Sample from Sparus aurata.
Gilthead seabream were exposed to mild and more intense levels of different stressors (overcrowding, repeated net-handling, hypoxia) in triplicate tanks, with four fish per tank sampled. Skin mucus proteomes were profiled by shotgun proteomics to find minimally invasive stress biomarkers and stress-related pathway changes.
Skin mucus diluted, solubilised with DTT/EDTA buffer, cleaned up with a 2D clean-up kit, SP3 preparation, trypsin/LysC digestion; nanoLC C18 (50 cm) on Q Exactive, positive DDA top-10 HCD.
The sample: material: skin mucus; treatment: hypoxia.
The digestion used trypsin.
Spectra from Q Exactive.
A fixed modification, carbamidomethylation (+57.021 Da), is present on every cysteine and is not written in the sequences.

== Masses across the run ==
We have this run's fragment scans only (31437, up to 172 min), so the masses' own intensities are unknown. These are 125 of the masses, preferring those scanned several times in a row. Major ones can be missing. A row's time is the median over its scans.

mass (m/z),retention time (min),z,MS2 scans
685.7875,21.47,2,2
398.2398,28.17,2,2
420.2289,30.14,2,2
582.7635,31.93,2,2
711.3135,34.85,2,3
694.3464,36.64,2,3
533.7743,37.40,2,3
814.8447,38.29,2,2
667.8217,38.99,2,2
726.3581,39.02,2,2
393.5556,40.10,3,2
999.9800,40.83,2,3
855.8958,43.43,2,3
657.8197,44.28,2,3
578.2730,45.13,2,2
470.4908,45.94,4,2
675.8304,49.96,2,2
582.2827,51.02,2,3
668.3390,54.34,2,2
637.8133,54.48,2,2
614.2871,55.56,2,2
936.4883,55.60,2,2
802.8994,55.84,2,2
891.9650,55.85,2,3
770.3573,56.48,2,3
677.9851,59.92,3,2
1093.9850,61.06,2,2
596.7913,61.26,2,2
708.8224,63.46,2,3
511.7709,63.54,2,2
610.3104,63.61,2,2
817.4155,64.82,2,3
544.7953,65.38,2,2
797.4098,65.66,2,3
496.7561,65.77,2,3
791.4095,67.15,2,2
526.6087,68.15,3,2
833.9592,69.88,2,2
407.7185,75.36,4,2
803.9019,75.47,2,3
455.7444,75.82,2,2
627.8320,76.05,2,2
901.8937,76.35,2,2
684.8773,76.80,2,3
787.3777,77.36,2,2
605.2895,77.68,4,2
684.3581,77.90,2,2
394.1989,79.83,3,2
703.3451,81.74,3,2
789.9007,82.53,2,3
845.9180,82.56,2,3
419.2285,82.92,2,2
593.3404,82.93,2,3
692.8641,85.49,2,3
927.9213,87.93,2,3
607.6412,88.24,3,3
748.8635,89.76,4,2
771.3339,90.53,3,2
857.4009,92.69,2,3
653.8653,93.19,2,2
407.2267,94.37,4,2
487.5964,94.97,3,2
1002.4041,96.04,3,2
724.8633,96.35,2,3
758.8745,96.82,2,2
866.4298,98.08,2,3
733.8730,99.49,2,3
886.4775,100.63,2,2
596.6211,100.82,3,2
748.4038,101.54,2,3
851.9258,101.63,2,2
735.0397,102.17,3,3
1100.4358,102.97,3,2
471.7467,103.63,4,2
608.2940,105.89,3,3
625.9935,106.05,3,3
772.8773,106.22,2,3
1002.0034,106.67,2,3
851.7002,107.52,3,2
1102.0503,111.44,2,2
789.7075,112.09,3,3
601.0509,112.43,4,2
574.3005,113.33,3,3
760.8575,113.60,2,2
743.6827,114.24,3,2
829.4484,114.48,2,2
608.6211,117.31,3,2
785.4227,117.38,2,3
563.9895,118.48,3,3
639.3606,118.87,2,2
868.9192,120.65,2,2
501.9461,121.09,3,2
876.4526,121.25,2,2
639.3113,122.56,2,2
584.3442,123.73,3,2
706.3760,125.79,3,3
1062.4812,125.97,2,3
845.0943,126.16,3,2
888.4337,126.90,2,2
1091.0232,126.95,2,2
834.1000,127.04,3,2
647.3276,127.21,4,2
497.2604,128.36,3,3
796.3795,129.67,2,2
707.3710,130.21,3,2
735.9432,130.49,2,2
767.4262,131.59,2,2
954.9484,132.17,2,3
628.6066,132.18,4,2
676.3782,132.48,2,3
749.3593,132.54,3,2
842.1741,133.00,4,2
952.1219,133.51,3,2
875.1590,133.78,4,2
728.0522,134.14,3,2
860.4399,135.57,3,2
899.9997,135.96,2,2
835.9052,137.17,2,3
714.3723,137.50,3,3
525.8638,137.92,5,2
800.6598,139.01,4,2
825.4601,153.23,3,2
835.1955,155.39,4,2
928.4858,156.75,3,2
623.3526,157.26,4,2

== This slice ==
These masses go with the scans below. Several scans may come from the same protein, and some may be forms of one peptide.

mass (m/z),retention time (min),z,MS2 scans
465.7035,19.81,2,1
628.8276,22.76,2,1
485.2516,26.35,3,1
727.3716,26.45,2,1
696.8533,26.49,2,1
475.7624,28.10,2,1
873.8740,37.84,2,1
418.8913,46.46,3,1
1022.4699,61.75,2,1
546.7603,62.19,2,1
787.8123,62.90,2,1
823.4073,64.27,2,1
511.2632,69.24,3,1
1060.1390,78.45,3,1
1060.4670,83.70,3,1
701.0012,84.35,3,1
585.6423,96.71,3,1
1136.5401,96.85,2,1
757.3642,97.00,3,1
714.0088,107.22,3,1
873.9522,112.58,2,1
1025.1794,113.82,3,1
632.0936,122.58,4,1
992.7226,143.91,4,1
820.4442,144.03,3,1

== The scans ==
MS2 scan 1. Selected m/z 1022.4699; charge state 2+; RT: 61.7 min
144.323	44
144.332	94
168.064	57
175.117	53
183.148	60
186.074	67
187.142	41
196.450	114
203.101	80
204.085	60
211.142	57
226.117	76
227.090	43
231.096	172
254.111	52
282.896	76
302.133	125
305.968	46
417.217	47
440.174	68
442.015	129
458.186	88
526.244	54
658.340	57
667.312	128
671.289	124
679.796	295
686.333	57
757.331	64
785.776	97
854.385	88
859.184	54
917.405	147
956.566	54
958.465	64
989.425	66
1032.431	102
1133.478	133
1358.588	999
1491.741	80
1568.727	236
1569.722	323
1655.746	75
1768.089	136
Fragment assignments:
| m/z | ion |
|---|---|
| 175.12 | y1 +R |
| 417.22 | y3 +NQ |
| 667.31 | y5 +SY |
| 917.41 | y7 +SY |
| 1032.43 | y8 +D |
| 1133.48 | y9 +T |
| 1358.59 | y11 +PQ |
| 679.80 | y11^2+ |
| 1568.73 | y13 +PL |
| 1655.75 | y14 +S |
| 231.10 | b2 +TE |
| 302.13 | b3 +A |
| 686.33 | b7 |
| 671.29 | y11-NH3^2+ |
| 458.19 | b5-H2O |
| 203.10 | a2 |
| 658.34 | a7 |
| 183.15 | internal-PL-CO |
| 211.14 | internal-PL |
| 226.12 | internal-PQ |
| 1569.72 | y13 13C |
Top hit: TEASSPLPQTDSYSYNQR
Confidence in the match: 99%
Source protein: Protein phosphatase 1, regulatory subunit 13 like (ppp1r13l, A0A671XLK4)

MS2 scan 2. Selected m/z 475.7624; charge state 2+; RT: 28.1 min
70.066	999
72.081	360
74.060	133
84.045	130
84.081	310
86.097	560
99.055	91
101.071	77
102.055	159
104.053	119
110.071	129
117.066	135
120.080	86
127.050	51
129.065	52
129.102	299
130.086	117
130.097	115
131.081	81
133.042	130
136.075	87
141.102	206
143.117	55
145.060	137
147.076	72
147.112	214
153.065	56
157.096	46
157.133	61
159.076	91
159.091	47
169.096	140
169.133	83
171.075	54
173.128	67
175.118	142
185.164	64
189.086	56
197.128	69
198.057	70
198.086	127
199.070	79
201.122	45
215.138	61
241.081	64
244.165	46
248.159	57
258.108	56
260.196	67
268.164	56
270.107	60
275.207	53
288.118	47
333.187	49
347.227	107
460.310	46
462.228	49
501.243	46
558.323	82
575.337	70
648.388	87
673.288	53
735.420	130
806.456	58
Fragment assignments:
| m/z | ion |
|---|---|
| 147.11 | y1 +K |
| 260.20 | y2 +L |
| 347.23 | y3 +S |
| 460.31 | y4 +I |
| 648.39 | y6 +ST |
| 735.42 | y7 +S |
| 806.46 | y8 +A |
| 145.06 | b2 +GS |
| 129.10 | y1-H2O |
| 130.09 | y1-NH3 |
| 127.05 | b2-H2O |
| 198.09 | b3-H2O |
| 117.07 | a2 |
| 74.06 | imm T |
| 84.08 | imm K-NH3 |
| 86.10 | imm L/I |
Top hit: GSASSTISLK
Confidence in the match: 99%
Source protein: NACHT domain-containing protein (A0A671VLE3)

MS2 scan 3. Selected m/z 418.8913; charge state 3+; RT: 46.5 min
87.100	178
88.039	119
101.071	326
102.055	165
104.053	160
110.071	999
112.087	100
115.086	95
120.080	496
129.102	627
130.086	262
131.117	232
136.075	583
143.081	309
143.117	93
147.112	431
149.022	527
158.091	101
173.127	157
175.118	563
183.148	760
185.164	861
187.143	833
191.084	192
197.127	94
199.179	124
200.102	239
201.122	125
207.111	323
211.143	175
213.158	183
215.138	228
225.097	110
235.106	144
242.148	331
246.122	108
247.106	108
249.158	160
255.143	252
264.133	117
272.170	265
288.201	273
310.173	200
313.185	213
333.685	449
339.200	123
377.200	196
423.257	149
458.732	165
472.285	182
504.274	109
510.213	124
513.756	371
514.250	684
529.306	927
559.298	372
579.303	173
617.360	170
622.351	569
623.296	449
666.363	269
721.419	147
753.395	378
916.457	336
Fragment assignments:
| m/z | ion |
|---|---|
| 175.12 | y1 +R |
| 272.17 | y2 +P |
| 472.29 | y4 +SL |
| 529.31 | y5 +G |
| 666.36 | y6 +H |
| 333.69 | y6^2+ |
| 753.40 | y7 +S |
| 377.20 | y7^2+ |
| 916.46 | y8 +Y |
| 458.73 | y8^2+ |
| 579.30 | y10^2+ +LQ |
| 211.14 | b2 +PL |
| 339.20 | b3 +Q |
| 158.09 | y1-NH3 |
| 255.14 | y2-NH3 |
| 513.76 | y9-H2O^2+ |
| 514.25 | y9-NH3^2+ |
| 183.15 | a2 |
| 173.13 | internal-SL-CO |
| 201.12 | internal-SL |
| 225.10 | internal-SH |
| 242.15 | internal-LQ |
| 101.07 | imm Q |
| 110.07 | imm H |
| 112.09 | imm R-NH3 |
| 136.08 | imm Y |
Top hit: PLQYSHGSLPR
Confidence in the match: 99%
Source protein: Protein phosphatase 1, regulatory subunit 13 like (ppp1r13l, A0A671XLK4)

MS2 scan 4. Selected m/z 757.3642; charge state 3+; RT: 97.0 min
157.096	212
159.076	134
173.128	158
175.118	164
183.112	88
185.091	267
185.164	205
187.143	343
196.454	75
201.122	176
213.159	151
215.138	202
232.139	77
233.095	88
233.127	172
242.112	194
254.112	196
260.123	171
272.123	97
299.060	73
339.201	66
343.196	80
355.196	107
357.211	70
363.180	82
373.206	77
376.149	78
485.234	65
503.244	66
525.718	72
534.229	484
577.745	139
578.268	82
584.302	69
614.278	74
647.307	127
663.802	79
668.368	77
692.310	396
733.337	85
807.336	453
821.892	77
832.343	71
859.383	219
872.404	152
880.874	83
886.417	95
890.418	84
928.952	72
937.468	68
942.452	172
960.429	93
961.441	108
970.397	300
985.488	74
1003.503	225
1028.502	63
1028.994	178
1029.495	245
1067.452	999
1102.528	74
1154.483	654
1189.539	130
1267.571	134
Fragment assignments:
| m/z | ion |
|---|---|
| 175.12 | y1 +R |
| 232.14 | y2 +G |
| 363.18 | y3 +M |
| 578.27 | y5 +SQ |
| 692.31 | y6 +N |
| 807.34 | y7 +D |
| 970.40 | y8 +Y |
| 1067.45 | y9 +P |
| 534.23 | y9^2+ |
| 1154.48 | y10 +S |
| 577.75 | y10^2+ |
| 1267.57 | y11 +L |
| 159.08 | b2 +SA |
| 260.12 | b3 +T |
| 373.21 | b4 +L |
| 890.42 | b9 |
| 1003.50 | b10 +L |
| 525.72 | y9-NH3^2+ |
| 242.11 | b3-H2O |
| 355.20 | b4-H2O |
| 584.30 | b6-H2O |
| 872.40 | b9-H2O |
| 985.49 | b10-H2O |
| 157.10 | internal-SP-CO |
| 173.13 | internal-LS-CO |
| 183.11 | internal-LS-H2O |
| 185.09 | internal-SP |
| 187.14 | internal-TL-CO |
| 201.12 | internal-LS |
| 215.14 | internal-TL |
| 343.20 | internal-TLQ |
| 376.15 | internal-PYD |
Top hit: SATLQTSSNLLSPYDNSQMGR
Confidence in the match: 99%
Source protein: Protein phosphatase 1, regulatory subunit 13 like (ppp1r13l, A0A671XLK4)

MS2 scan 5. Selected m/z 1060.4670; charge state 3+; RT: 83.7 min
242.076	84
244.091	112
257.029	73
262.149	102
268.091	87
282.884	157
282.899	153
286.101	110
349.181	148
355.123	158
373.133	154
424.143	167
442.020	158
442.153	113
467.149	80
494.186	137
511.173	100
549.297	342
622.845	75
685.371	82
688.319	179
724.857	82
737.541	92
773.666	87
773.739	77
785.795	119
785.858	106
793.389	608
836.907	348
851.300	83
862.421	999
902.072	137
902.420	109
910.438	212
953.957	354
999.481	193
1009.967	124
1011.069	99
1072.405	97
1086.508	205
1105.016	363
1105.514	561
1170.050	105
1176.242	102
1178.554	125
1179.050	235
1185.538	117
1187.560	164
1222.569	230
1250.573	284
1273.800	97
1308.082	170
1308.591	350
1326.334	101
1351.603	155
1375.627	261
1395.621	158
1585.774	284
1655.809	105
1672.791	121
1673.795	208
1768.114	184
Fragment assignments:
| m/z | ion |
|---|---|
| 262.15 | y2 +SR |
| 349.18 | y3 +S |
| 549.30 | y5 +SI |
| 862.42 | y8 +PTD |
| 999.48 | y9 +H |
| 1086.51 | y10 +S |
| 1187.56 | y11 +T |
| 1375.63 | y13 +ST |
| 688.32 | y13^2+ |
| 1585.77 | y15 +PI |
| 793.39 | y15^2+ |
| 1672.79 | y16 +S |
| 836.91 | y16^2+ |
| 910.44 | y17^2+ +F |
| 953.96 | y18^2+ +S |
| 1105.02 | y21^2+ +SSQ |
| 1178.55 | y22^2+ +F |
| 1250.57 | y24^2+ +GS |
| 1308.08 | y25^2+ +N[Deamidated] |
| 1351.60 | y26^2+ +S |
| 1170.05 | y22-NH3^2+ |
| 286.10 | b3-H2O |
| 373.13 | b4-H2O |
| 1105.51 | y21^2+ 13C |
| 1179.05 | y22^2+ 13C |
| 1308.59 | y25^2+ 13C |
| 1673.80 | y16 13C |
Top hit: ESSSSSN[Deamidated]GSFSSQSFSPISTTSHPTDSISSR
Confidence in the match: 99%
Source protein: Protein phosphatase 1, regulatory subunit 13 like (ppp1r13l, A0A671XLK4)

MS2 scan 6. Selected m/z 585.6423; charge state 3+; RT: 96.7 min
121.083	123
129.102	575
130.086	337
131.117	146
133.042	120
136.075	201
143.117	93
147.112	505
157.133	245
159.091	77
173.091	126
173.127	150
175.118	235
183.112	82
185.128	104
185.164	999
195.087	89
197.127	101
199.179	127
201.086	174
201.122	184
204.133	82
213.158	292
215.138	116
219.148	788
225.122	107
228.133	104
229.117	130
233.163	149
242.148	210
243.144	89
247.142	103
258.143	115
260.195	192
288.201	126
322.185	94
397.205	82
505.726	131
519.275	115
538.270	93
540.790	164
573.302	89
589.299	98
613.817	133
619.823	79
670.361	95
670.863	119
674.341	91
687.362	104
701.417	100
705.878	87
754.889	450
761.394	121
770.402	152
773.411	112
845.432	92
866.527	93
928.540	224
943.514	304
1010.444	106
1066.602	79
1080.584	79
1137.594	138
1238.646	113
Fragment assignments:
| m/z | ion |
|---|---|
| 175.12 | y1 +R |
| 288.20 | y2 +I |
| 674.34 | y5 +QEE |
| 773.41 | y6 +V |
| 943.51 | y8 +GL |
| 540.79 | y9^2+ +H |
| 1137.59 | y10 +G |
| 1238.65 | y11 +T |
| 619.82 | y11^2+ |
| 754.89 | y15^2+ |
| 247.14 | b2 +FV |
| 219.15 | a2 |
| 258.14 | internal-GVT |
Top hit: FVGGGVTGHGLVQEEIR
Confidence in the match: 99%
Source protein: poly(ADP-ribose) glycohydrolase (PARG, A0A671Y3X9)

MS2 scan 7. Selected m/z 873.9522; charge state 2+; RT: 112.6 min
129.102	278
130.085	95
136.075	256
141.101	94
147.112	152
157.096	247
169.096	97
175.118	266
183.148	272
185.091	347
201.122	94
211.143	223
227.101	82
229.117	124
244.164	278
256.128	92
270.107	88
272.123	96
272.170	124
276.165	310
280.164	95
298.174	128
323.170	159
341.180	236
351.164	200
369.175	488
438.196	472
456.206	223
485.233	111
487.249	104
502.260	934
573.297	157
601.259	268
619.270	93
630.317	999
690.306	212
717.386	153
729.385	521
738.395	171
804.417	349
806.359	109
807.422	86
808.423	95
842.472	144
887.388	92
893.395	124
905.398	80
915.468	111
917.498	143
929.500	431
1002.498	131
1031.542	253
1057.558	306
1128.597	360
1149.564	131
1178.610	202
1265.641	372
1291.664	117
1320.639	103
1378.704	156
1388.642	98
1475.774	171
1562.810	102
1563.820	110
Fragment assignments:
| m/z | ion |
|---|---|
| 175.12 | y1 +R |
| 272.17 | y2 +P |
| 717.39 | y7 |
| 804.42 | y8 +S |
| 917.50 | y9 +L |
| 1031.54 | y10 +N |
| 1178.61 | y11 +F |
| 1265.64 | y12 +S |
| 1475.77 | y14 +PL |
| 738.40 | y14^2+ |
| 1562.81 | y15 +S |
| 185.09 | b2 +SP |
| 272.12 | b3 +S |
| 369.18 | b4 +P |
| 729.39 | y14-H2O^2+ |
| 351.16 | b4-H2O |
| 157.10 | a2 |
| 341.18 | a4 |
| 280.16 | internal-SPL-H2O |
| 298.17 | internal-SPL |
| 1563.82 | y15 13C |
Top hit: SPSPLSFNLSGSSTLPR
Confidence in the match: 99%
Source protein: Protein phosphatase 1, regulatory subunit 13 like (ppp1r13l, A0A671XLK4)

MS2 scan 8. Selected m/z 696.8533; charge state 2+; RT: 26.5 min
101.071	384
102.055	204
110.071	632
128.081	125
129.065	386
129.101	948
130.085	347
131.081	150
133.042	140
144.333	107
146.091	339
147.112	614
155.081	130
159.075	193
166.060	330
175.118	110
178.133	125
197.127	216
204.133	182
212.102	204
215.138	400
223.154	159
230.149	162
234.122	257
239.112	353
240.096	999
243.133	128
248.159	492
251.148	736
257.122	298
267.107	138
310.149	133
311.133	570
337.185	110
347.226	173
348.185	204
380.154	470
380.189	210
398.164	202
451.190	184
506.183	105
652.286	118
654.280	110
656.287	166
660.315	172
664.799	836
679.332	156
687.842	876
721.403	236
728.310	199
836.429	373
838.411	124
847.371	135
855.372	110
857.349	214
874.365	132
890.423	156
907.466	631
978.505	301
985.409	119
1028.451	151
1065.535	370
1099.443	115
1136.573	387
Fragment assignments:
| m/z | ion |
|---|---|
| 147.11 | y1 +K |
| 248.16 | y2 +T |
| 347.23 | y3 +V |
| 721.40 | y7 |
| 836.43 | y8 +D |
| 907.47 | y9 +A |
| 978.51 | y10 +A |
| 1065.54 | y11 +S |
| 1136.57 | y12 +A |
| 257.12 | b2 +QQ |
| 129.10 | y1-H2O |
| 130.09 | y1-NH3 |
| 230.15 | y2-H2O |
| 239.11 | b2-H2O |
| 240.10 | b2-NH3 |
| 310.15 | b3-H2O |
| 311.13 | b3-NH3 |
| 398.16 | b4-NH3 |
| 654.28 | b7-H2O |
| 1028.45 | b11-H2O |
| 101.07 | a1 |
| 687.84 | precursor-H2O^2+ |
| 131.08 | internal-AS-CO |
| 159.08 | internal-AS |
Top hit: QQASAADSSSLVTK
Confidence in the match: 99%
Source protein: Mitotic spindle assembly checkpoint protein MAD1 (MAD1L1, A0A671TQT7)

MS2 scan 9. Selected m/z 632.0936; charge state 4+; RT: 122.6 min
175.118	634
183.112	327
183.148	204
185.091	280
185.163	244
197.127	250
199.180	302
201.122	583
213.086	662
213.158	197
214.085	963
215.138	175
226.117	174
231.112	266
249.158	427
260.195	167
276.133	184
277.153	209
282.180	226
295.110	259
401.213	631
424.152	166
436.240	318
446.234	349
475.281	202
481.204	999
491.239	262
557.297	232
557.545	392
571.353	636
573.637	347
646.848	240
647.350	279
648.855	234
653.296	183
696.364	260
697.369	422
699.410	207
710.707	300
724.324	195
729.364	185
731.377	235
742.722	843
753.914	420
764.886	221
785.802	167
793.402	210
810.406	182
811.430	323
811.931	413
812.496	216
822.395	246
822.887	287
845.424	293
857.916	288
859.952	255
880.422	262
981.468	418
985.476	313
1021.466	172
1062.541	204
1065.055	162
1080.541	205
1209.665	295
Fragment assignments:
| m/z | ion |
|---|---|
| 175.12 | y1 +R |
| 571.35 | y5 |
| 699.41 | y6 +Q |
| 812.50 | y7 +L |
| 475.28 | y8^2+ +H |
| 1209.67 | y10 +PY |
| 648.86 | y11^2+ +S |
| 1065.06 | y19^2+ |
| 742.72 | y20^3+ +P |
| 557.30 | y20^4+ |
| 201.12 | b2 +IS |
| 183.11 | b2-H2O |
| 282.18 | b3-H2O |
| 557.55 | y20^4+ 13C |
Top hit: ISVPPDVSSPLHSPYHLQPIVSR
Confidence in the match: 90%
Source protein: Protein phosphatase 1, regulatory subunit 13 like (ppp1r13l, A0A671XLK4)

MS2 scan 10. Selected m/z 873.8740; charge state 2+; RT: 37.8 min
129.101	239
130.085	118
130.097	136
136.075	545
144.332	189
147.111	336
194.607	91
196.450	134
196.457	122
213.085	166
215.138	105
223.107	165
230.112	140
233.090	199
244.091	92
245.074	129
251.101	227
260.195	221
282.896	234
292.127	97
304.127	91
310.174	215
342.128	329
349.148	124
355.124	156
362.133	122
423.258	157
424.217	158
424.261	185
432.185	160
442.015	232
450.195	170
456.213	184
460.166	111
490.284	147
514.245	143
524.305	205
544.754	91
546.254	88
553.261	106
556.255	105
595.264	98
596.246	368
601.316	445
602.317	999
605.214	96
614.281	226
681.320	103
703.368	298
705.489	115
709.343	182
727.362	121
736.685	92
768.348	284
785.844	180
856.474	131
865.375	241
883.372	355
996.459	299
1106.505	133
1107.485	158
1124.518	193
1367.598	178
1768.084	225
Fragment assignments:
| m/z | ion |
|---|---|
| 147.11 | y1 +K |
| 310.17 | y2 +Y |
| 424.22 | y3 +N |
| 553.26 | y4 +E |
| 681.32 | y5 +Q |
| 768.35 | y6 +S |
| 883.37 | y7 +D |
| 996.46 | y8 +L |
| 1124.52 | y9 +Q |
| 1367.60 | y11 +DQ |
| 251.10 | b2 +YS |
| 129.10 | y1-H2O |
| 130.09 | y1-NH3 |
| 1106.51 | y9-H2O |
| 1107.49 | y9-NH3 |
| 233.09 | b2-H2O |
| 362.13 | b3-H2O |
| 605.21 | b5-H2O |
| 223.11 | a2 |
| 460.17 | internal-SEDQ |
| 136.08 | imm Y |
Top hit: YSEDQQLDSQENYK
Confidence in the match: 99%
Source protein: NACHT domain-containing protein (A0A671VLE3)

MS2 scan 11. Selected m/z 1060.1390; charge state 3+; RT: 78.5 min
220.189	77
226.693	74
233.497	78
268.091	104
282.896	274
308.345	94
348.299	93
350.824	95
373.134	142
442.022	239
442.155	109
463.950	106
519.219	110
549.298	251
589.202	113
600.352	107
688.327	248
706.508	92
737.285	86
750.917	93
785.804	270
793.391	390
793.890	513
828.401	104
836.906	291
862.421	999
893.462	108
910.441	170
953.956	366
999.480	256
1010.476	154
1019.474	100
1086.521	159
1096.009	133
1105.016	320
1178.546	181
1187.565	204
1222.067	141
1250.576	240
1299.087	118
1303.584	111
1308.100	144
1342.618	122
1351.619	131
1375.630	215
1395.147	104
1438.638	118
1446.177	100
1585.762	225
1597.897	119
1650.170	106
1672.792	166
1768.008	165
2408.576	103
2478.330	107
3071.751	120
Compared with scan 5, this peptide measures about 0.98 Da lighter. Shared peaks include scan 5's y15^2+, y16, y16^2+, y17^2+, y18^2+, y21^2+, y22^2+ and y24^2+.
Fragment assignments:
| m/z | ion |
|---|---|
| 549.30 | y5 |
| 862.42 | y8 +PTD |
| 999.48 | y9 +H |
| 1086.52 | y10 +S |
| 1187.57 | y11 +T |
| 1375.63 | y13 +ST |
| 688.33 | y13^2+ |
| 1585.76 | y15 +PI |
| 793.39 | y15^2+ |
| 1672.79 | y16 +S |
| 836.91 | y16^2+ |
| 910.44 | y17^2+ +F |
| 953.96 | y18^2+ +S |
| 1105.02 | y21^2+ +SSQ |
| 1178.55 | y22^2+ +F |
| 1222.07 | y23^2+ +S |
| 1250.58 | y24^2+ +G |
| 828.40 | y16-NH3^2+ |
| 1096.01 | y21-H2O^2+ |
| 1299.09 | y25-NH3^2+ |
| 373.13 | b4-H2O |
| 793.89 | y15^2+ 13C |
Top hit: ESSSSSNGSFSSQSFSPISTTSHPTDSISSR
Confidence in the match: 90%
Source protein: Protein phosphatase 1, regulatory subunit 13 like (ppp1r13l, A0A671XLK4)

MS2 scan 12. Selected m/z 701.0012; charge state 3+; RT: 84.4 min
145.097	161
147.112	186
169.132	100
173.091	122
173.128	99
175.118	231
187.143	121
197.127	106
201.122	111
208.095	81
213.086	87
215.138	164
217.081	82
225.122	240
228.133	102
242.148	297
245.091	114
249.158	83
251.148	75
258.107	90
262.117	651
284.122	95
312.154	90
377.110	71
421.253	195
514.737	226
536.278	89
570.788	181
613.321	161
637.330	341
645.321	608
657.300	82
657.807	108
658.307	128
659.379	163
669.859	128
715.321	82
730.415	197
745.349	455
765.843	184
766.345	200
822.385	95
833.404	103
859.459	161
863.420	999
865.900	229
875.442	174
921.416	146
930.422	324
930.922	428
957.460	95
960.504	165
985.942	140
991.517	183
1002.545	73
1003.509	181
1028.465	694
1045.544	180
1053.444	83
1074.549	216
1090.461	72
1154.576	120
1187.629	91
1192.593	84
Fragment assignments:
| m/z | ion |
|---|---|
| 175.12 | y1 +R |
| 421.25 | y3 +FV |
| 536.28 | y4 +D |
| 863.42 | y7 +PTE |
| 991.52 | y8 +K |
| 1154.58 | y9 +Y |
| 657.81 | y10^2+ +C |
| 715.32 | y11^2+ +D |
| 765.84 | y12^2+ +T |
| 822.39 | y13^2+ +L |
| 865.90 | y14^2+ +S |
| 930.42 | y15^2+ +E |
| 242.15 | b2 +LQ |
| 921.42 | y15-H2O^2+ |
| 985.94 | y16-NH3^2+ |
| 225.12 | b2-NH3 |
| 377.11 | internal-TDC |
| 658.31 | y10^2+ 13C |
| 766.35 | y12^2+ 13C |
| 930.92 | y15^2+ 13C |
Top hit: LQESLTDCYKPTEDFVR
Confidence in the match: 99%
Source protein: Protein phosphatase 1, regulatory (inhibitor) subunit 14C (PPP1R14C, A0A671WAB6)

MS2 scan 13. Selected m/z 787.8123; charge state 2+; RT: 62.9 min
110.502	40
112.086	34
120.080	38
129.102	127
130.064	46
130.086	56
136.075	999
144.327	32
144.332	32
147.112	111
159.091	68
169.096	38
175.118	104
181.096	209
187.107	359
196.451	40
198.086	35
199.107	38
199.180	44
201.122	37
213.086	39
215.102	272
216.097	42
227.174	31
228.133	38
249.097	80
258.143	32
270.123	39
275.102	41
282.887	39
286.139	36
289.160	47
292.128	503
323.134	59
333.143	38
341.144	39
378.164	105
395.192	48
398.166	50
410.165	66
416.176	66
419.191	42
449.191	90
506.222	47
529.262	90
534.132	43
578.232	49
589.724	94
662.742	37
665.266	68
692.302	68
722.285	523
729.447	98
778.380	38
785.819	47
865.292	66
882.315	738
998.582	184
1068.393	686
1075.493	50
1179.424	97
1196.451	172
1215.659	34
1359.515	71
Fragment assignments: none
Top hit: no confident match

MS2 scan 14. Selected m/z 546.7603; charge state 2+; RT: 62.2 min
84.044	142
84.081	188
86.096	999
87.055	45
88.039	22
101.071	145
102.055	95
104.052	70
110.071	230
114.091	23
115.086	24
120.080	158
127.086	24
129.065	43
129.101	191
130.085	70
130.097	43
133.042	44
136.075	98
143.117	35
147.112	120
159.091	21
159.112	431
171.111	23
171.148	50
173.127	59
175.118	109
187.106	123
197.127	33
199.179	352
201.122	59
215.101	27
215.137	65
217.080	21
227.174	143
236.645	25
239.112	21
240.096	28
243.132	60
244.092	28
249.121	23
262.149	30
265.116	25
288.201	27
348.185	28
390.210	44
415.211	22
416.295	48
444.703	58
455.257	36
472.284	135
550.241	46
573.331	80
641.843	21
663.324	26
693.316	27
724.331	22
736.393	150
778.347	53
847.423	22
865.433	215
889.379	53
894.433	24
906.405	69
Fragment assignments:
| m/z | ion |
|---|---|
| 147.11 | y1 +K |
| 390.21 | y3 +GW |
| 550.24 | y4 +C |
| 663.32 | y5 +L |
| 778.35 | y6 +D |
| 906.41 | y7 +Q |
| 187.11 | b2 +SV |
| 129.10 | y1-H2O |
| 130.09 | y1-NH3 |
| 889.38 | y7-NH3 |
| 444.70 | y7-H2O^2+ |
| 159.11 | a2 |
| 84.04 | imm Q-NH3 |
| 84.08 | imm K-NH3 |
| 86.10 | imm L/I |
| 88.04 | imm D |
| 101.07 | imm Q |
| 133.04 | imm C(cam) |
| 159.09 | imm W |
Top hit: SVQDLCGWK
Confidence in the match: 99%
Source protein: Regulator of chromosome condensation 2 (RCC2, A0A671VEK8)
Probably co-isolated: LLEYTPVTR/2 at m/z 546.31, with y1 175.12, b2 227.17, y4 472.28, y5 573.33, y6 736.39, y7 865.43

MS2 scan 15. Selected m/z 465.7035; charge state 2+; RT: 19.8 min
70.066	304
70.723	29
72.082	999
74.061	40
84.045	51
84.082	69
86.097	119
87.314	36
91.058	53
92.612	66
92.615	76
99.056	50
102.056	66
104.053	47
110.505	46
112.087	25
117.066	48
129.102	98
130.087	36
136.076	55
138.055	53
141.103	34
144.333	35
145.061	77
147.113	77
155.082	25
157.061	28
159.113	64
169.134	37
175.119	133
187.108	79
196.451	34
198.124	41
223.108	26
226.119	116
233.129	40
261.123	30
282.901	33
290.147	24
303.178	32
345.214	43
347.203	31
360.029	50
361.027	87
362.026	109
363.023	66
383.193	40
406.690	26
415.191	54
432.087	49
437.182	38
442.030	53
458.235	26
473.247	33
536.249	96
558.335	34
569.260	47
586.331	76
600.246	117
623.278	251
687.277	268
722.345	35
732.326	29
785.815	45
Fragment assignments:
| m/z | ion |
|---|---|
| 175.12 | y1 +R |
| 290.15 | y2 +D |
| 437.18 | y3 +M[Oxidation] |
| 600.25 | y4 +Y |
| 687.28 | y5 +S |
| 145.06 | b2 +GS |
| 536.25 | y4-CH4SO |
| 623.28 | y5-CH4SO |
| 722.35 | y6-CH4SO |
| 226.12 | b3-H2O |
| 117.07 | a2 |
| 72.08 | imm V |
| 104.05 | imm M |
| 112.09 | imm R-NH3 |
| 136.08 | imm Y |
Top hit: GSVSYM[Oxidation]DR
Confidence in the match: 99%
Source protein: Protein phosphatase 1, regulatory subunit 13 like (ppp1r13l, A0A671XLK4)

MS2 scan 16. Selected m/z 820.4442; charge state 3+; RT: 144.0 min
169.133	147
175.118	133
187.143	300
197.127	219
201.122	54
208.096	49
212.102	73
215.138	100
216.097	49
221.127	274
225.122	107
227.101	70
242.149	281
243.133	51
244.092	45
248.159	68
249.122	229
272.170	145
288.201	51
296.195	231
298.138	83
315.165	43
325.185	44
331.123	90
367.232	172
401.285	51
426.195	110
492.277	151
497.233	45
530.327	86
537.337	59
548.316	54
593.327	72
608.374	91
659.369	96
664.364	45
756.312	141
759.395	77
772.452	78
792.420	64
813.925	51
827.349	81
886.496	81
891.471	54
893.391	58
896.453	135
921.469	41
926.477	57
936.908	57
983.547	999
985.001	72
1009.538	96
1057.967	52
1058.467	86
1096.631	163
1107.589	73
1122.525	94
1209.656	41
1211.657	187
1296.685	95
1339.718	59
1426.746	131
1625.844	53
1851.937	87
Fragment assignments:
| m/z | ion |
|---|---|
| 175.12 | y1 +R |
| 288.20 | y2 +L |
| 401.29 | y3 +L |
| 530.33 | y4 +E |
| 659.37 | y5 +E |
| 772.45 | y6 +L |
| 886.50 | y7 +N |
| 983.55 | y8 +P |
| 492.28 | y8^2+ |
| 1096.63 | y9 +L |
| 1211.66 | y10 +D |
| 1339.72 | y11 +Q |
| 1426.75 | y12 +S |
| 1625.84 | y14 +AQ |
| 1851.94 | y16 +PE |
| 926.48 | y16^2+ |
| 242.15 | b2 +LQ |
| 537.34 | b5 +PVV |
| 608.37 | b6 +A |
| 225.12 | b2-NH3 |
| 169.13 | internal-PV-CO |
| 197.13 | internal-PV |
| 212.10 | internal-PN |
| 215.14 | internal-LE-CO |
| 216.10 | internal-QS |
| 227.10 | internal-PE |
| 243.13 | internal-LE |
| 244.09 | internal-QD |
| 296.20 | internal-PVV |
| 298.14 | internal-APE |
| 325.19 | internal-QPV |
| 331.12 | internal-SQD |
| 367.23 | internal-PVVA |
| 426.20 | internal-PEAQ |
| 593.33 | internal-PVVAPE |
Top hit: LQPVVAPEAQSQDLPNLEELLR
Confidence in the match: 99%
Source protein: Protein phosphatase 1, regulatory subunit 13 like (ppp1r13l, A0A671XLK4)
Probably co-isolated: TFLEGEGVESISSIIHSSLAEPR/3 at m/z 820.09, with b2 249.12, y2 272.17, y7 759.40, y8 896.45, y9 1009.54, y11 1209.66, y12 1296.69

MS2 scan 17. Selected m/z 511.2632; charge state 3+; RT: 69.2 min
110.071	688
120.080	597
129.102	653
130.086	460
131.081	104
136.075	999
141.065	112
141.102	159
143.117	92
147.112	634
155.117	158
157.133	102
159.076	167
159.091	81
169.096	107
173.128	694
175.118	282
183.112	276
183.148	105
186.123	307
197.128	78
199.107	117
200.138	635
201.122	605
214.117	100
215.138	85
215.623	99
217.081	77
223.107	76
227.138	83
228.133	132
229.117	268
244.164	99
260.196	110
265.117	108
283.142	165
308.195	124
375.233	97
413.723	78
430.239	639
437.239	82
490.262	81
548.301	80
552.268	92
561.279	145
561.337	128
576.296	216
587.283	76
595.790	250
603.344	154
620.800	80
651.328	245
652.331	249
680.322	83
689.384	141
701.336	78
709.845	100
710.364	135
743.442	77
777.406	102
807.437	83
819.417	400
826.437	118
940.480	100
Fragment assignments:
| m/z | ion |
|---|---|
| 147.11 | y1 +K |
| 576.30 | y6 |
| 689.38 | y7 +L |
| 826.44 | y8 +H |
| 413.72 | y8^2+ |
| 940.48 | y9 +N |
| 595.79 | y11^2+ +SY |
| 652.33 | y12^2+ +L |
| 709.85 | y13^2+ +D |
| 229.12 | b2 +LD |
| 129.10 | y1-H2O |
| 130.09 | y1-NH3 |
| 587.28 | y11-NH3^2+ |
| 701.34 | y13-NH3^2+ |
| 201.12 | a2 |
| 110.07 | imm H |
| 136.08 | imm Y |
Top hit: LDLSYNHLGESGVK
Confidence in the match: 99%
Source protein: NACHT domain-containing protein (A0A671VLE3)

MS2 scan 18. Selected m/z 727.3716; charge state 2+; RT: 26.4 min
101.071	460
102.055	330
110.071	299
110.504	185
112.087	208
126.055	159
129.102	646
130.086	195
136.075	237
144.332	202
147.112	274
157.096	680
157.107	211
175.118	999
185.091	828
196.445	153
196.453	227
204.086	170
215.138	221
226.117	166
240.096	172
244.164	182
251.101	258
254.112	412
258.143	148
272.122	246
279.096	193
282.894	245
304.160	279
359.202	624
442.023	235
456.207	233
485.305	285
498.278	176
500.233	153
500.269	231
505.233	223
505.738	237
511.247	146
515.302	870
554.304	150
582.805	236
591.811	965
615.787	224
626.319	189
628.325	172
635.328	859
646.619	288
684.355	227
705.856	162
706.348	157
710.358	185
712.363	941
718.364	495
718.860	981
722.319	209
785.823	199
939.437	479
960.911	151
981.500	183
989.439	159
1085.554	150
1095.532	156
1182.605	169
Fragment assignments:
| m/z | ion |
|---|---|
| 175.12 | y1 +R |
| 359.20 | y3 +PS |
| 515.30 | y4 +R |
| 1085.55 | y10 |
| 1182.61 | y11 +P |
| 591.81 | y11^2+ |
| 635.33 | y12^2+ +S |
| 185.09 | b2 +SP |
| 272.12 | b3 +S |
| 456.21 | b5 +PS |
| 939.44 | b10 |
| 1095.53 | b11 +R |
| 157.11 | y1-H2O |
| 498.28 | y4-NH3 |
| 981.50 | y9-NH3 |
| 582.81 | y11-H2O^2+ |
| 626.32 | y12-H2O^2+ |
| 254.11 | b3-H2O |
| 157.10 | a2 |
| 718.36 | precursor-H2O^2+ |
| 718.86 | precursor-NH3^2+ |
| 112.09 | imm R-NH3 |
Top hit: SPSPSPTGLDRPSR
Confidence in the match: 99%
Source protein: Protein phosphatase 1, regulatory subunit 13 like (ppp1r13l, A0A671XLK4)

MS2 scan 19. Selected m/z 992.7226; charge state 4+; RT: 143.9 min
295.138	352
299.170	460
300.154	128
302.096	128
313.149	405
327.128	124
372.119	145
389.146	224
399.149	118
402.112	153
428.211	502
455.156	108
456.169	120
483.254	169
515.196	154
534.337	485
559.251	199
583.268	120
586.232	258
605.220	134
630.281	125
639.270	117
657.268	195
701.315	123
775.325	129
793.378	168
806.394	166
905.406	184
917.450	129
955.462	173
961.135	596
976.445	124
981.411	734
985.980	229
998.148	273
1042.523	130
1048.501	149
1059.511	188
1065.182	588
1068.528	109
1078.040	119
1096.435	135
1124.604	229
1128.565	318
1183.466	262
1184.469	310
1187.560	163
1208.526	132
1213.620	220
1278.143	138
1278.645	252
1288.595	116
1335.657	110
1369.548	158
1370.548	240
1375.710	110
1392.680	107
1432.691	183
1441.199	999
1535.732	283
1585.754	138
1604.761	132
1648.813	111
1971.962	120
Fragment assignments:
| m/z | ion |
|---|---|
| 534.34 | y4 |
| 1124.60 | y9 |
| 1375.71 | y12 +GGH |
| 1535.73 | y13 +C |
| 1648.81 | y14 +I |
| 917.45 | y16^2+ +NA |
| 985.98 | y17^2+ +H |
| 1042.52 | y18^2+ +L |
| 1078.04 | y19^2+ +A |
| 1128.57 | y20^2+ +T |
| 1213.62 | y22^2+ +GI |
| 1278.14 | y23^2+ +E |
| 1335.66 | y24^2+ +D |
| 1392.68 | y25^2+ +N |
| 1441.20 | y26^2+ +P |
| 961.14 | y26^3+ |
| 1065.18 | y29^3+ +PSQ |
| 299.17 | b3 +AVQ |
| 428.21 | b4 +E |
| 559.25 | b5 +M |
| 775.33 | b7 +TD |
| 1432.69 | y26-NH3^2+ |
| 295.14 | internal-PSQ-H2O |
| 300.15 | internal-EGI |
| 302.10 | internal-DEG |
| 313.15 | internal-PSQ |
| 327.13 | internal-PND |
| 389.15 | internal-QEM |
| 456.17 | internal-PNDE |
| 639.27 | internal-PSQPND |
| 1278.65 | y23^2+ 13C |
Top hit: AVQEMTDPSQPNDEGITALHNAICGGHYNVVDFLVR
Confidence in the match: 99%
Source protein: Protein phosphatase 1, regulatory subunit 13 like (ppp1r13l, A0A671XLK4)

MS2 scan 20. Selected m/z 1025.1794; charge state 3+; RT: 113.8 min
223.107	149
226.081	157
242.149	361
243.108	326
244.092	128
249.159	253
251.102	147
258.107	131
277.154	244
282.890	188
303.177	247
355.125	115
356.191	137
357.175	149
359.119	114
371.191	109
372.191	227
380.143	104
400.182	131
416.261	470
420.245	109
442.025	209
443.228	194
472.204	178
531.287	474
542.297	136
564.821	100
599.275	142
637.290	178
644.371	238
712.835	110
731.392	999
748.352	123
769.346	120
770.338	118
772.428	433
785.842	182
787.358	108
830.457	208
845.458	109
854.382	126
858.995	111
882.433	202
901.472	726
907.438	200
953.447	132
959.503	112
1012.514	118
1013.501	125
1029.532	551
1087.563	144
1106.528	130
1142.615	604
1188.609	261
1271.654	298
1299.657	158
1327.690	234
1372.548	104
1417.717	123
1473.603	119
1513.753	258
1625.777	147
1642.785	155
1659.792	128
Fragment assignments:
| m/z | ion |
|---|---|
| 303.18 | y2 +QR |
| 416.26 | y3 +L |
| 531.29 | y4 +D |
| 644.37 | y5 +L |
| 772.43 | y6 +Q |
| 901.47 | y7 +E |
| 1029.53 | y8 +Q |
| 1142.62 | y9 +L |
| 1271.65 | y10 +E |
| 1513.75 | y12 +NQ |
| 1642.79 | y13 +E |
| 242.15 | b2 +IQ |
| 356.19 | b3 +N |
| 599.28 | b5 +QD |
| 787.36 | b7 +ST |
| 1625.78 | y13-NH3 |
| 769.35 | b7-H2O |
| 882.43 | b8-H2O |
| 243.11 | internal-QN |
| 244.09 | internal-QD |
| 258.11 | internal-QE |
| 357.18 | internal-LEN |
| 371.19 | internal-QEL |
Top hit: IQNQDSTISTQTLENQELQEQLDLQR isolated at M+1
Confidence in the match: 98%
Source protein: Mitotic spindle assembly checkpoint protein MAD1 (MAD1L1, A0A671TQT7)

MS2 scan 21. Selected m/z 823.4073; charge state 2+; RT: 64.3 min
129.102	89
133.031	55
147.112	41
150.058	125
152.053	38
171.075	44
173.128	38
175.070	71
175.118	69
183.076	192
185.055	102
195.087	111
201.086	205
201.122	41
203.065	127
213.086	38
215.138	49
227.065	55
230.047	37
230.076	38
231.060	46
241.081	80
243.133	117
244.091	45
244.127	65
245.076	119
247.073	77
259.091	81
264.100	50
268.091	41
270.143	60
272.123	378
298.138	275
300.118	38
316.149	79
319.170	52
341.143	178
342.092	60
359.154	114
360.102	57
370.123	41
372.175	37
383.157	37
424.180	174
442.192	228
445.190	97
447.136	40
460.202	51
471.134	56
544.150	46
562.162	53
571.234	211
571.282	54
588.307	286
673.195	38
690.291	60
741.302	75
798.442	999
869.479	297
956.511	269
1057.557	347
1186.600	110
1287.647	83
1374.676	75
Fragment assignments:
| m/z | ion |
|---|---|
| 175.12 | y1 +R |
| 319.17 | y3 +GS |
| 588.31 | y6 +PTA |
| 798.44 | y8 +PL |
| 869.48 | y9 +A |
| 956.51 | y10 +S |
| 1057.56 | y11 +T |
| 1186.60 | y12 +E |
| 1287.65 | y13 +T |
| 1374.68 | y14 +S |
| 201.09 | b2 +[Acetyl]-SA |
| 272.12 | b3 +A |
| 359.15 | b4 +S |
| 460.20 | b5 +T |
| 690.29 | b7 +ET |
| 571.28 | y6-NH3 |
| 183.08 | b2-H2O |
| 341.14 | b4-H2O |
| 442.19 | b5-H2O |
| 571.23 | b6-H2O |
| 244.13 | a3 |
| 270.14 | internal-PTA |
Top hit: [Acetyl]-SAASTETSAPLPTAGSR
Confidence in the match: 99%
Source protein: Protein phosphatase 1, regulatory (inhibitor) subunit 14C (PPP1R14C, A0A671WAB6)

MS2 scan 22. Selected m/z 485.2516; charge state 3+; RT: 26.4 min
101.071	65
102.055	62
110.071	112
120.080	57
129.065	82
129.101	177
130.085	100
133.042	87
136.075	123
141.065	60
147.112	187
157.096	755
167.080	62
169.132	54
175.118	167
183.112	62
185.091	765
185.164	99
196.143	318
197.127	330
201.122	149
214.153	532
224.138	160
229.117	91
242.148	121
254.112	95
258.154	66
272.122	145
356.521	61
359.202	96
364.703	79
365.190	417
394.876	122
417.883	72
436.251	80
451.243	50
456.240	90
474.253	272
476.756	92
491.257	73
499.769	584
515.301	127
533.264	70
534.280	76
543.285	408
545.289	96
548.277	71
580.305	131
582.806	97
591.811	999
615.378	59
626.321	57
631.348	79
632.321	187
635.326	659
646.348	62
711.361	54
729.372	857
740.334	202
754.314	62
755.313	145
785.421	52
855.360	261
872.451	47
Same neutral mass as scan 18, at another charge and at about the same time. Recurring here: scan 18's b2, b3, y1, y3, y4, y11^2+ and y12^2+.
Fragment assignments:
| m/z | ion |
|---|---|
| 175.12 | y1 +R |
| 359.20 | y3 +PS |
| 515.30 | y4 +R |
| 258.15 | y4^2+ |
| 451.24 | y8^2+ |
| 499.77 | y9^2+ +P |
| 543.29 | y10^2+ +S |
| 591.81 | y11^2+ +P |
| 394.88 | y11^3+ |
| 635.33 | y12^2+ +S |
| 456.24 | y13^3+ +P |
| 185.09 | b2 +SP |
| 272.12 | b3 +S |
| 548.28 | b11^2+ |
| 491.26 | y9-NH3^2+ |
| 534.28 | y10-H2O^2+ |
| 582.81 | y11-H2O^2+ |
| 626.32 | y12-H2O^2+ |
| 167.08 | b2-H2O |
| 254.11 | b3-H2O |
| 157.10 | a2 |
| 201.12 | internal-LD-CO |
| 229.12 | internal-LD |
Top hit: SPSPSPTGLDRPSR
Confidence in the match: 99%
Source protein: Protein phosphatase 1, regulatory subunit 13 like (ppp1r13l, A0A671XLK4)

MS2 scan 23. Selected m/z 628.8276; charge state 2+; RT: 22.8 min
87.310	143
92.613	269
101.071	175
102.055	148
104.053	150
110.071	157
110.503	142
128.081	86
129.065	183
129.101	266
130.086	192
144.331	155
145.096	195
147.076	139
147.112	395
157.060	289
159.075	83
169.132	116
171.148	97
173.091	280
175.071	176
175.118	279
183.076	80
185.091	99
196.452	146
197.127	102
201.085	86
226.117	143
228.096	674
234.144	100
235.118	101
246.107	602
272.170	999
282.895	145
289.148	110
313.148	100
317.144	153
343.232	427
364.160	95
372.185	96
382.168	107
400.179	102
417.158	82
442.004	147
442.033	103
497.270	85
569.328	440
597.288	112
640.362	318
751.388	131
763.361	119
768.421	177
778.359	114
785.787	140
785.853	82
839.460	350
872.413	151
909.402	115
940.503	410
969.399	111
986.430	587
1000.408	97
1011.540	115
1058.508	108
Fragment assignments:
| m/z | ion |
|---|---|
| 147.11 | y1 +K |
| 343.23 | y3 +PV |
| 569.33 | y5 +PE |
| 640.36 | y6 +A |
| 768.42 | y7 +Q |
| 839.46 | y8 +A |
| 940.50 | y9 +T |
| 1011.54 | y10 +A |
| 175.07 | b2 +SS |
| 246.11 | b3 +A |
| 317.14 | b4 +A |
| 129.10 | y1-H2O |
| 130.09 | y1-NH3 |
| 751.39 | y7-NH3 |
| 497.27 | y10-H2O^2+ |
| 157.06 | b2-H2O |
| 228.10 | b3-H2O |
| 400.18 | b5-H2O |
| 147.08 | a2 |
| 289.15 | a4 |
| 145.10 | internal-AT-CO |
| 159.08 | internal-SA |
| 169.13 | internal-PV-CO |
| 173.09 | internal-AT |
| 197.13 | internal-PV |
| 372.19 | internal-ATAQ |
| 101.07 | imm Q |
| 102.06 | imm E |
Top hit: SSAATAQAPEPVK
Confidence in the match: 99%
Source protein: SLAIN motif family, member 2 (SLAIN2, A0A671WSG6)

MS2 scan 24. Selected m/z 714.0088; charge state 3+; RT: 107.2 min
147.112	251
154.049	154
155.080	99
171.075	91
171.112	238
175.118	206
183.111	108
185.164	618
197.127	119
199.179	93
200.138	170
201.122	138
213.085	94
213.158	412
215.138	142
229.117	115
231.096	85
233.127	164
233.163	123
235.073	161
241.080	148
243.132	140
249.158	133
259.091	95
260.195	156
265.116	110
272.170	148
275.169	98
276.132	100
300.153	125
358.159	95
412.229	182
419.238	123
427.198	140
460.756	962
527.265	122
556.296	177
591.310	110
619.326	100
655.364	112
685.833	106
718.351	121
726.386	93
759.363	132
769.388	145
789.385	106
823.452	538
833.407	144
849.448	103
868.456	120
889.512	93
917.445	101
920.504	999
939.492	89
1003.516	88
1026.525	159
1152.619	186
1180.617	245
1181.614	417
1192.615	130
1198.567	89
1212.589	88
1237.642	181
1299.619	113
Fragment assignments:
| m/z | ion |
|---|---|
| 175.12 | y1 +R |
| 272.17 | y2 +P |
| 419.24 | y3 +F |
| 556.30 | y4 +H |
| 655.36 | y5 +V |
| 823.45 | y7 +PA |
| 412.23 | y7^2+ |
| 920.50 | y8 +P |
| 460.76 | y8^2+ |
| 1180.62 | y10 +PY |
| 1237.64 | y11 +G |
| 619.33 | y11^2+ |
| 213.16 | b2 +VL |
| 185.16 | a2 |
| 155.08 | internal-GP |
| 171.11 | internal-AV |
| 215.14 | internal-LE-CO |
| 231.10 | internal-EE-CO |
| 241.08 | internal-EE-H2O |
| 243.13 | internal-LE |
| 259.09 | internal-EE |
Top hit: VLEEEGDMGPYPPAVHFPR
Confidence in the match: 99%
Source protein: Protein phosphatase 1, regulatory subunit 13 like (ppp1r13l, A0A671XLK4)

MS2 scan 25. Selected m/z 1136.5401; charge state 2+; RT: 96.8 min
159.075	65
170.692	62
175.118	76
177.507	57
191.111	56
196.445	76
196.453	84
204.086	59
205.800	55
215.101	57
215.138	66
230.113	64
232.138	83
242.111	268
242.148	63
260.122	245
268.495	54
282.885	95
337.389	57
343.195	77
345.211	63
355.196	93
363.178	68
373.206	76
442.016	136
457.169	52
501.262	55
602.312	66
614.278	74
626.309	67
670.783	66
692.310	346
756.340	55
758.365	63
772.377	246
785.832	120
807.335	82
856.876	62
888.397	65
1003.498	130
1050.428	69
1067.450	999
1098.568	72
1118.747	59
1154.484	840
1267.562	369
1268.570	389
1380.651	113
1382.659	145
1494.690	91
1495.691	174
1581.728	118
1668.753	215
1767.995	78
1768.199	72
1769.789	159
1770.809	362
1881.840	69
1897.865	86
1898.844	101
Fragment assignments:
| m/z | ion |
|---|---|
| 175.12 | y1 +R |
| 232.14 | y2 +G |
| 363.18 | y3 +M |
| 692.31 | y6 +NSQ |
| 807.34 | y7 +D |
| 1067.45 | y9 +PY |
| 1154.48 | y10 +S |
| 1267.56 | y11 +L |
| 1380.65 | y12 +L |
| 1494.69 | y13 +N |
| 1581.73 | y14 +S |
| 1668.75 | y15 +S |
| 1769.79 | y16 +T |
| 1897.87 | y17 +Q |
| 159.08 | b2 +SA |
| 260.12 | b3 +T |
| 373.21 | b4 +L |
| 501.26 | b5 +Q |
| 602.31 | b6 +T |
| 1003.50 | b10 |
| 1050.43 | y9-NH3 |
| 242.11 | b3-H2O |
| 355.20 | b4-H2O |
| 758.37 | b8-H2O |
| 1098.57 | b11-H2O |
| 345.21 | a4 |
| 215.14 | internal-TL |
| 230.11 | internal-QT |
| 242.15 | internal-LQ |
| 343.20 | internal-TLQ |
| 1268.57 | y11 13C |
| 1495.69 | y13 13C |
Top hit: SATLQTSSNLLSPYDNSQMGR isolated at M+2
Confidence in the match: 99%
Source protein: Protein phosphatase 1, regulatory subunit 13 like (ppp1r13l, A0A671XLK4)

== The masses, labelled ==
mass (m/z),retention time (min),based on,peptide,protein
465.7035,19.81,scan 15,GSVSYM[Oxidation]DR,ppp1r13l
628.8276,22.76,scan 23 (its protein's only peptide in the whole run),SSAATAQAPEPVK,SLAIN2 (rests on one peptide)
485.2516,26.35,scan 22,SPSPSPTGLDRPSR,ppp1r13l
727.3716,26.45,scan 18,SPSPSPTGLDRPSR,ppp1r13l
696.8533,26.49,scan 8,QQASAADSSSLVTK,MAD1L1
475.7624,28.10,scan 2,GSASSTISLK,NACHT domain-containing protein (A0A671VLE3)
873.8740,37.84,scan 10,YSEDQQLDSQENYK,NACHT domain-containing protein (A0A671VLE3)
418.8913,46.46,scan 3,PLQYSHGSLPR,ppp1r13l
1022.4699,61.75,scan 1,TEASSPLPQTDSYSYNQR,ppp1r13l
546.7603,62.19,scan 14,SVQDLCGWK,RCC2
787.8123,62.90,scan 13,not assigned,-
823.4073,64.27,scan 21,[Acetyl]-SAASTETSAPLPTAGSR,PPP1R14C
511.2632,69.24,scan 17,LDLSYNHLGESGVK,NACHT domain-containing protein (A0A671VLE3)
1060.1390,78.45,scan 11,ESSSSSNGSFSSQSFSPISTTSHPTDSISSR,ppp1r13l
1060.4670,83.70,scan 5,ESSSSSN[Deamidated]GSFSSQSFSPISTTSHPTDSISSR,ppp1r13l
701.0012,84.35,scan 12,LQESLTDCYKPTEDFVR,PPP1R14C
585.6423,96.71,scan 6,FVGGGVTGHGLVQEEIR,PARG
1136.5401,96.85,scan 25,SATLQTSSNLLSPYDNSQMGR isolated at M+2,ppp1r13l
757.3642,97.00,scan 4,SATLQTSSNLLSPYDNSQMGR,ppp1r13l
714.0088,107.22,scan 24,VLEEEGDMGPYPPAVHFPR,ppp1r13l
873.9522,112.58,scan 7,SPSPLSFNLSGSSTLPR,ppp1r13l
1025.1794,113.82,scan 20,IQNQDSTISTQTLENQELQEQLDLQR isolated at M+1,MAD1L1
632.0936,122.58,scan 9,ISVPPDVSSPLHSPYHLQPIVSR,ppp1r13l
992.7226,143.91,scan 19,AVQEMTDPSQPNDEGITALHNAICGGHYNVVDFLVR,ppp1r13l
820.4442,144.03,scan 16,LQPVVAPEAQSQDLPNLEELLR,ppp1r13l

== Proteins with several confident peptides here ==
- Scans 1, 3, 4, 5, 7, 9, 11, 15, 16, 18, 19, 22, 24 and 25: 11 peptides of Protein phosphatase 1, regulatory subunit 13 like (ppp1r13l, A0A671XLK4). These scans cover residues 77-107, 127-144, 167-209, 217-233, 308-318, 322-344, 379-397, 470-491 and 617-652 of its 796 residues.
- Scans 2, 10 and 17: 3 peptides of NACHT domain-containing protein (A0A671VLE3). These scans cover residues 9-18, 504-517 and 914-927 of its 994 residues.
- Scans 8 and 20: 2 peptides of Mitotic spindle assembly checkpoint protein MAD1 (MAD1L1, A0A671TQT7). These scans cover residues 171-196 and 481-494 of its 722 residues.
- Scans 12 and 21: 2 peptides of Protein phosphatase 1, regulatory (inhibitor) subunit 14C (PPP1R14C, A0A671WAB6). These scans cover residues 2-18 and 106-122 of its 142 residues.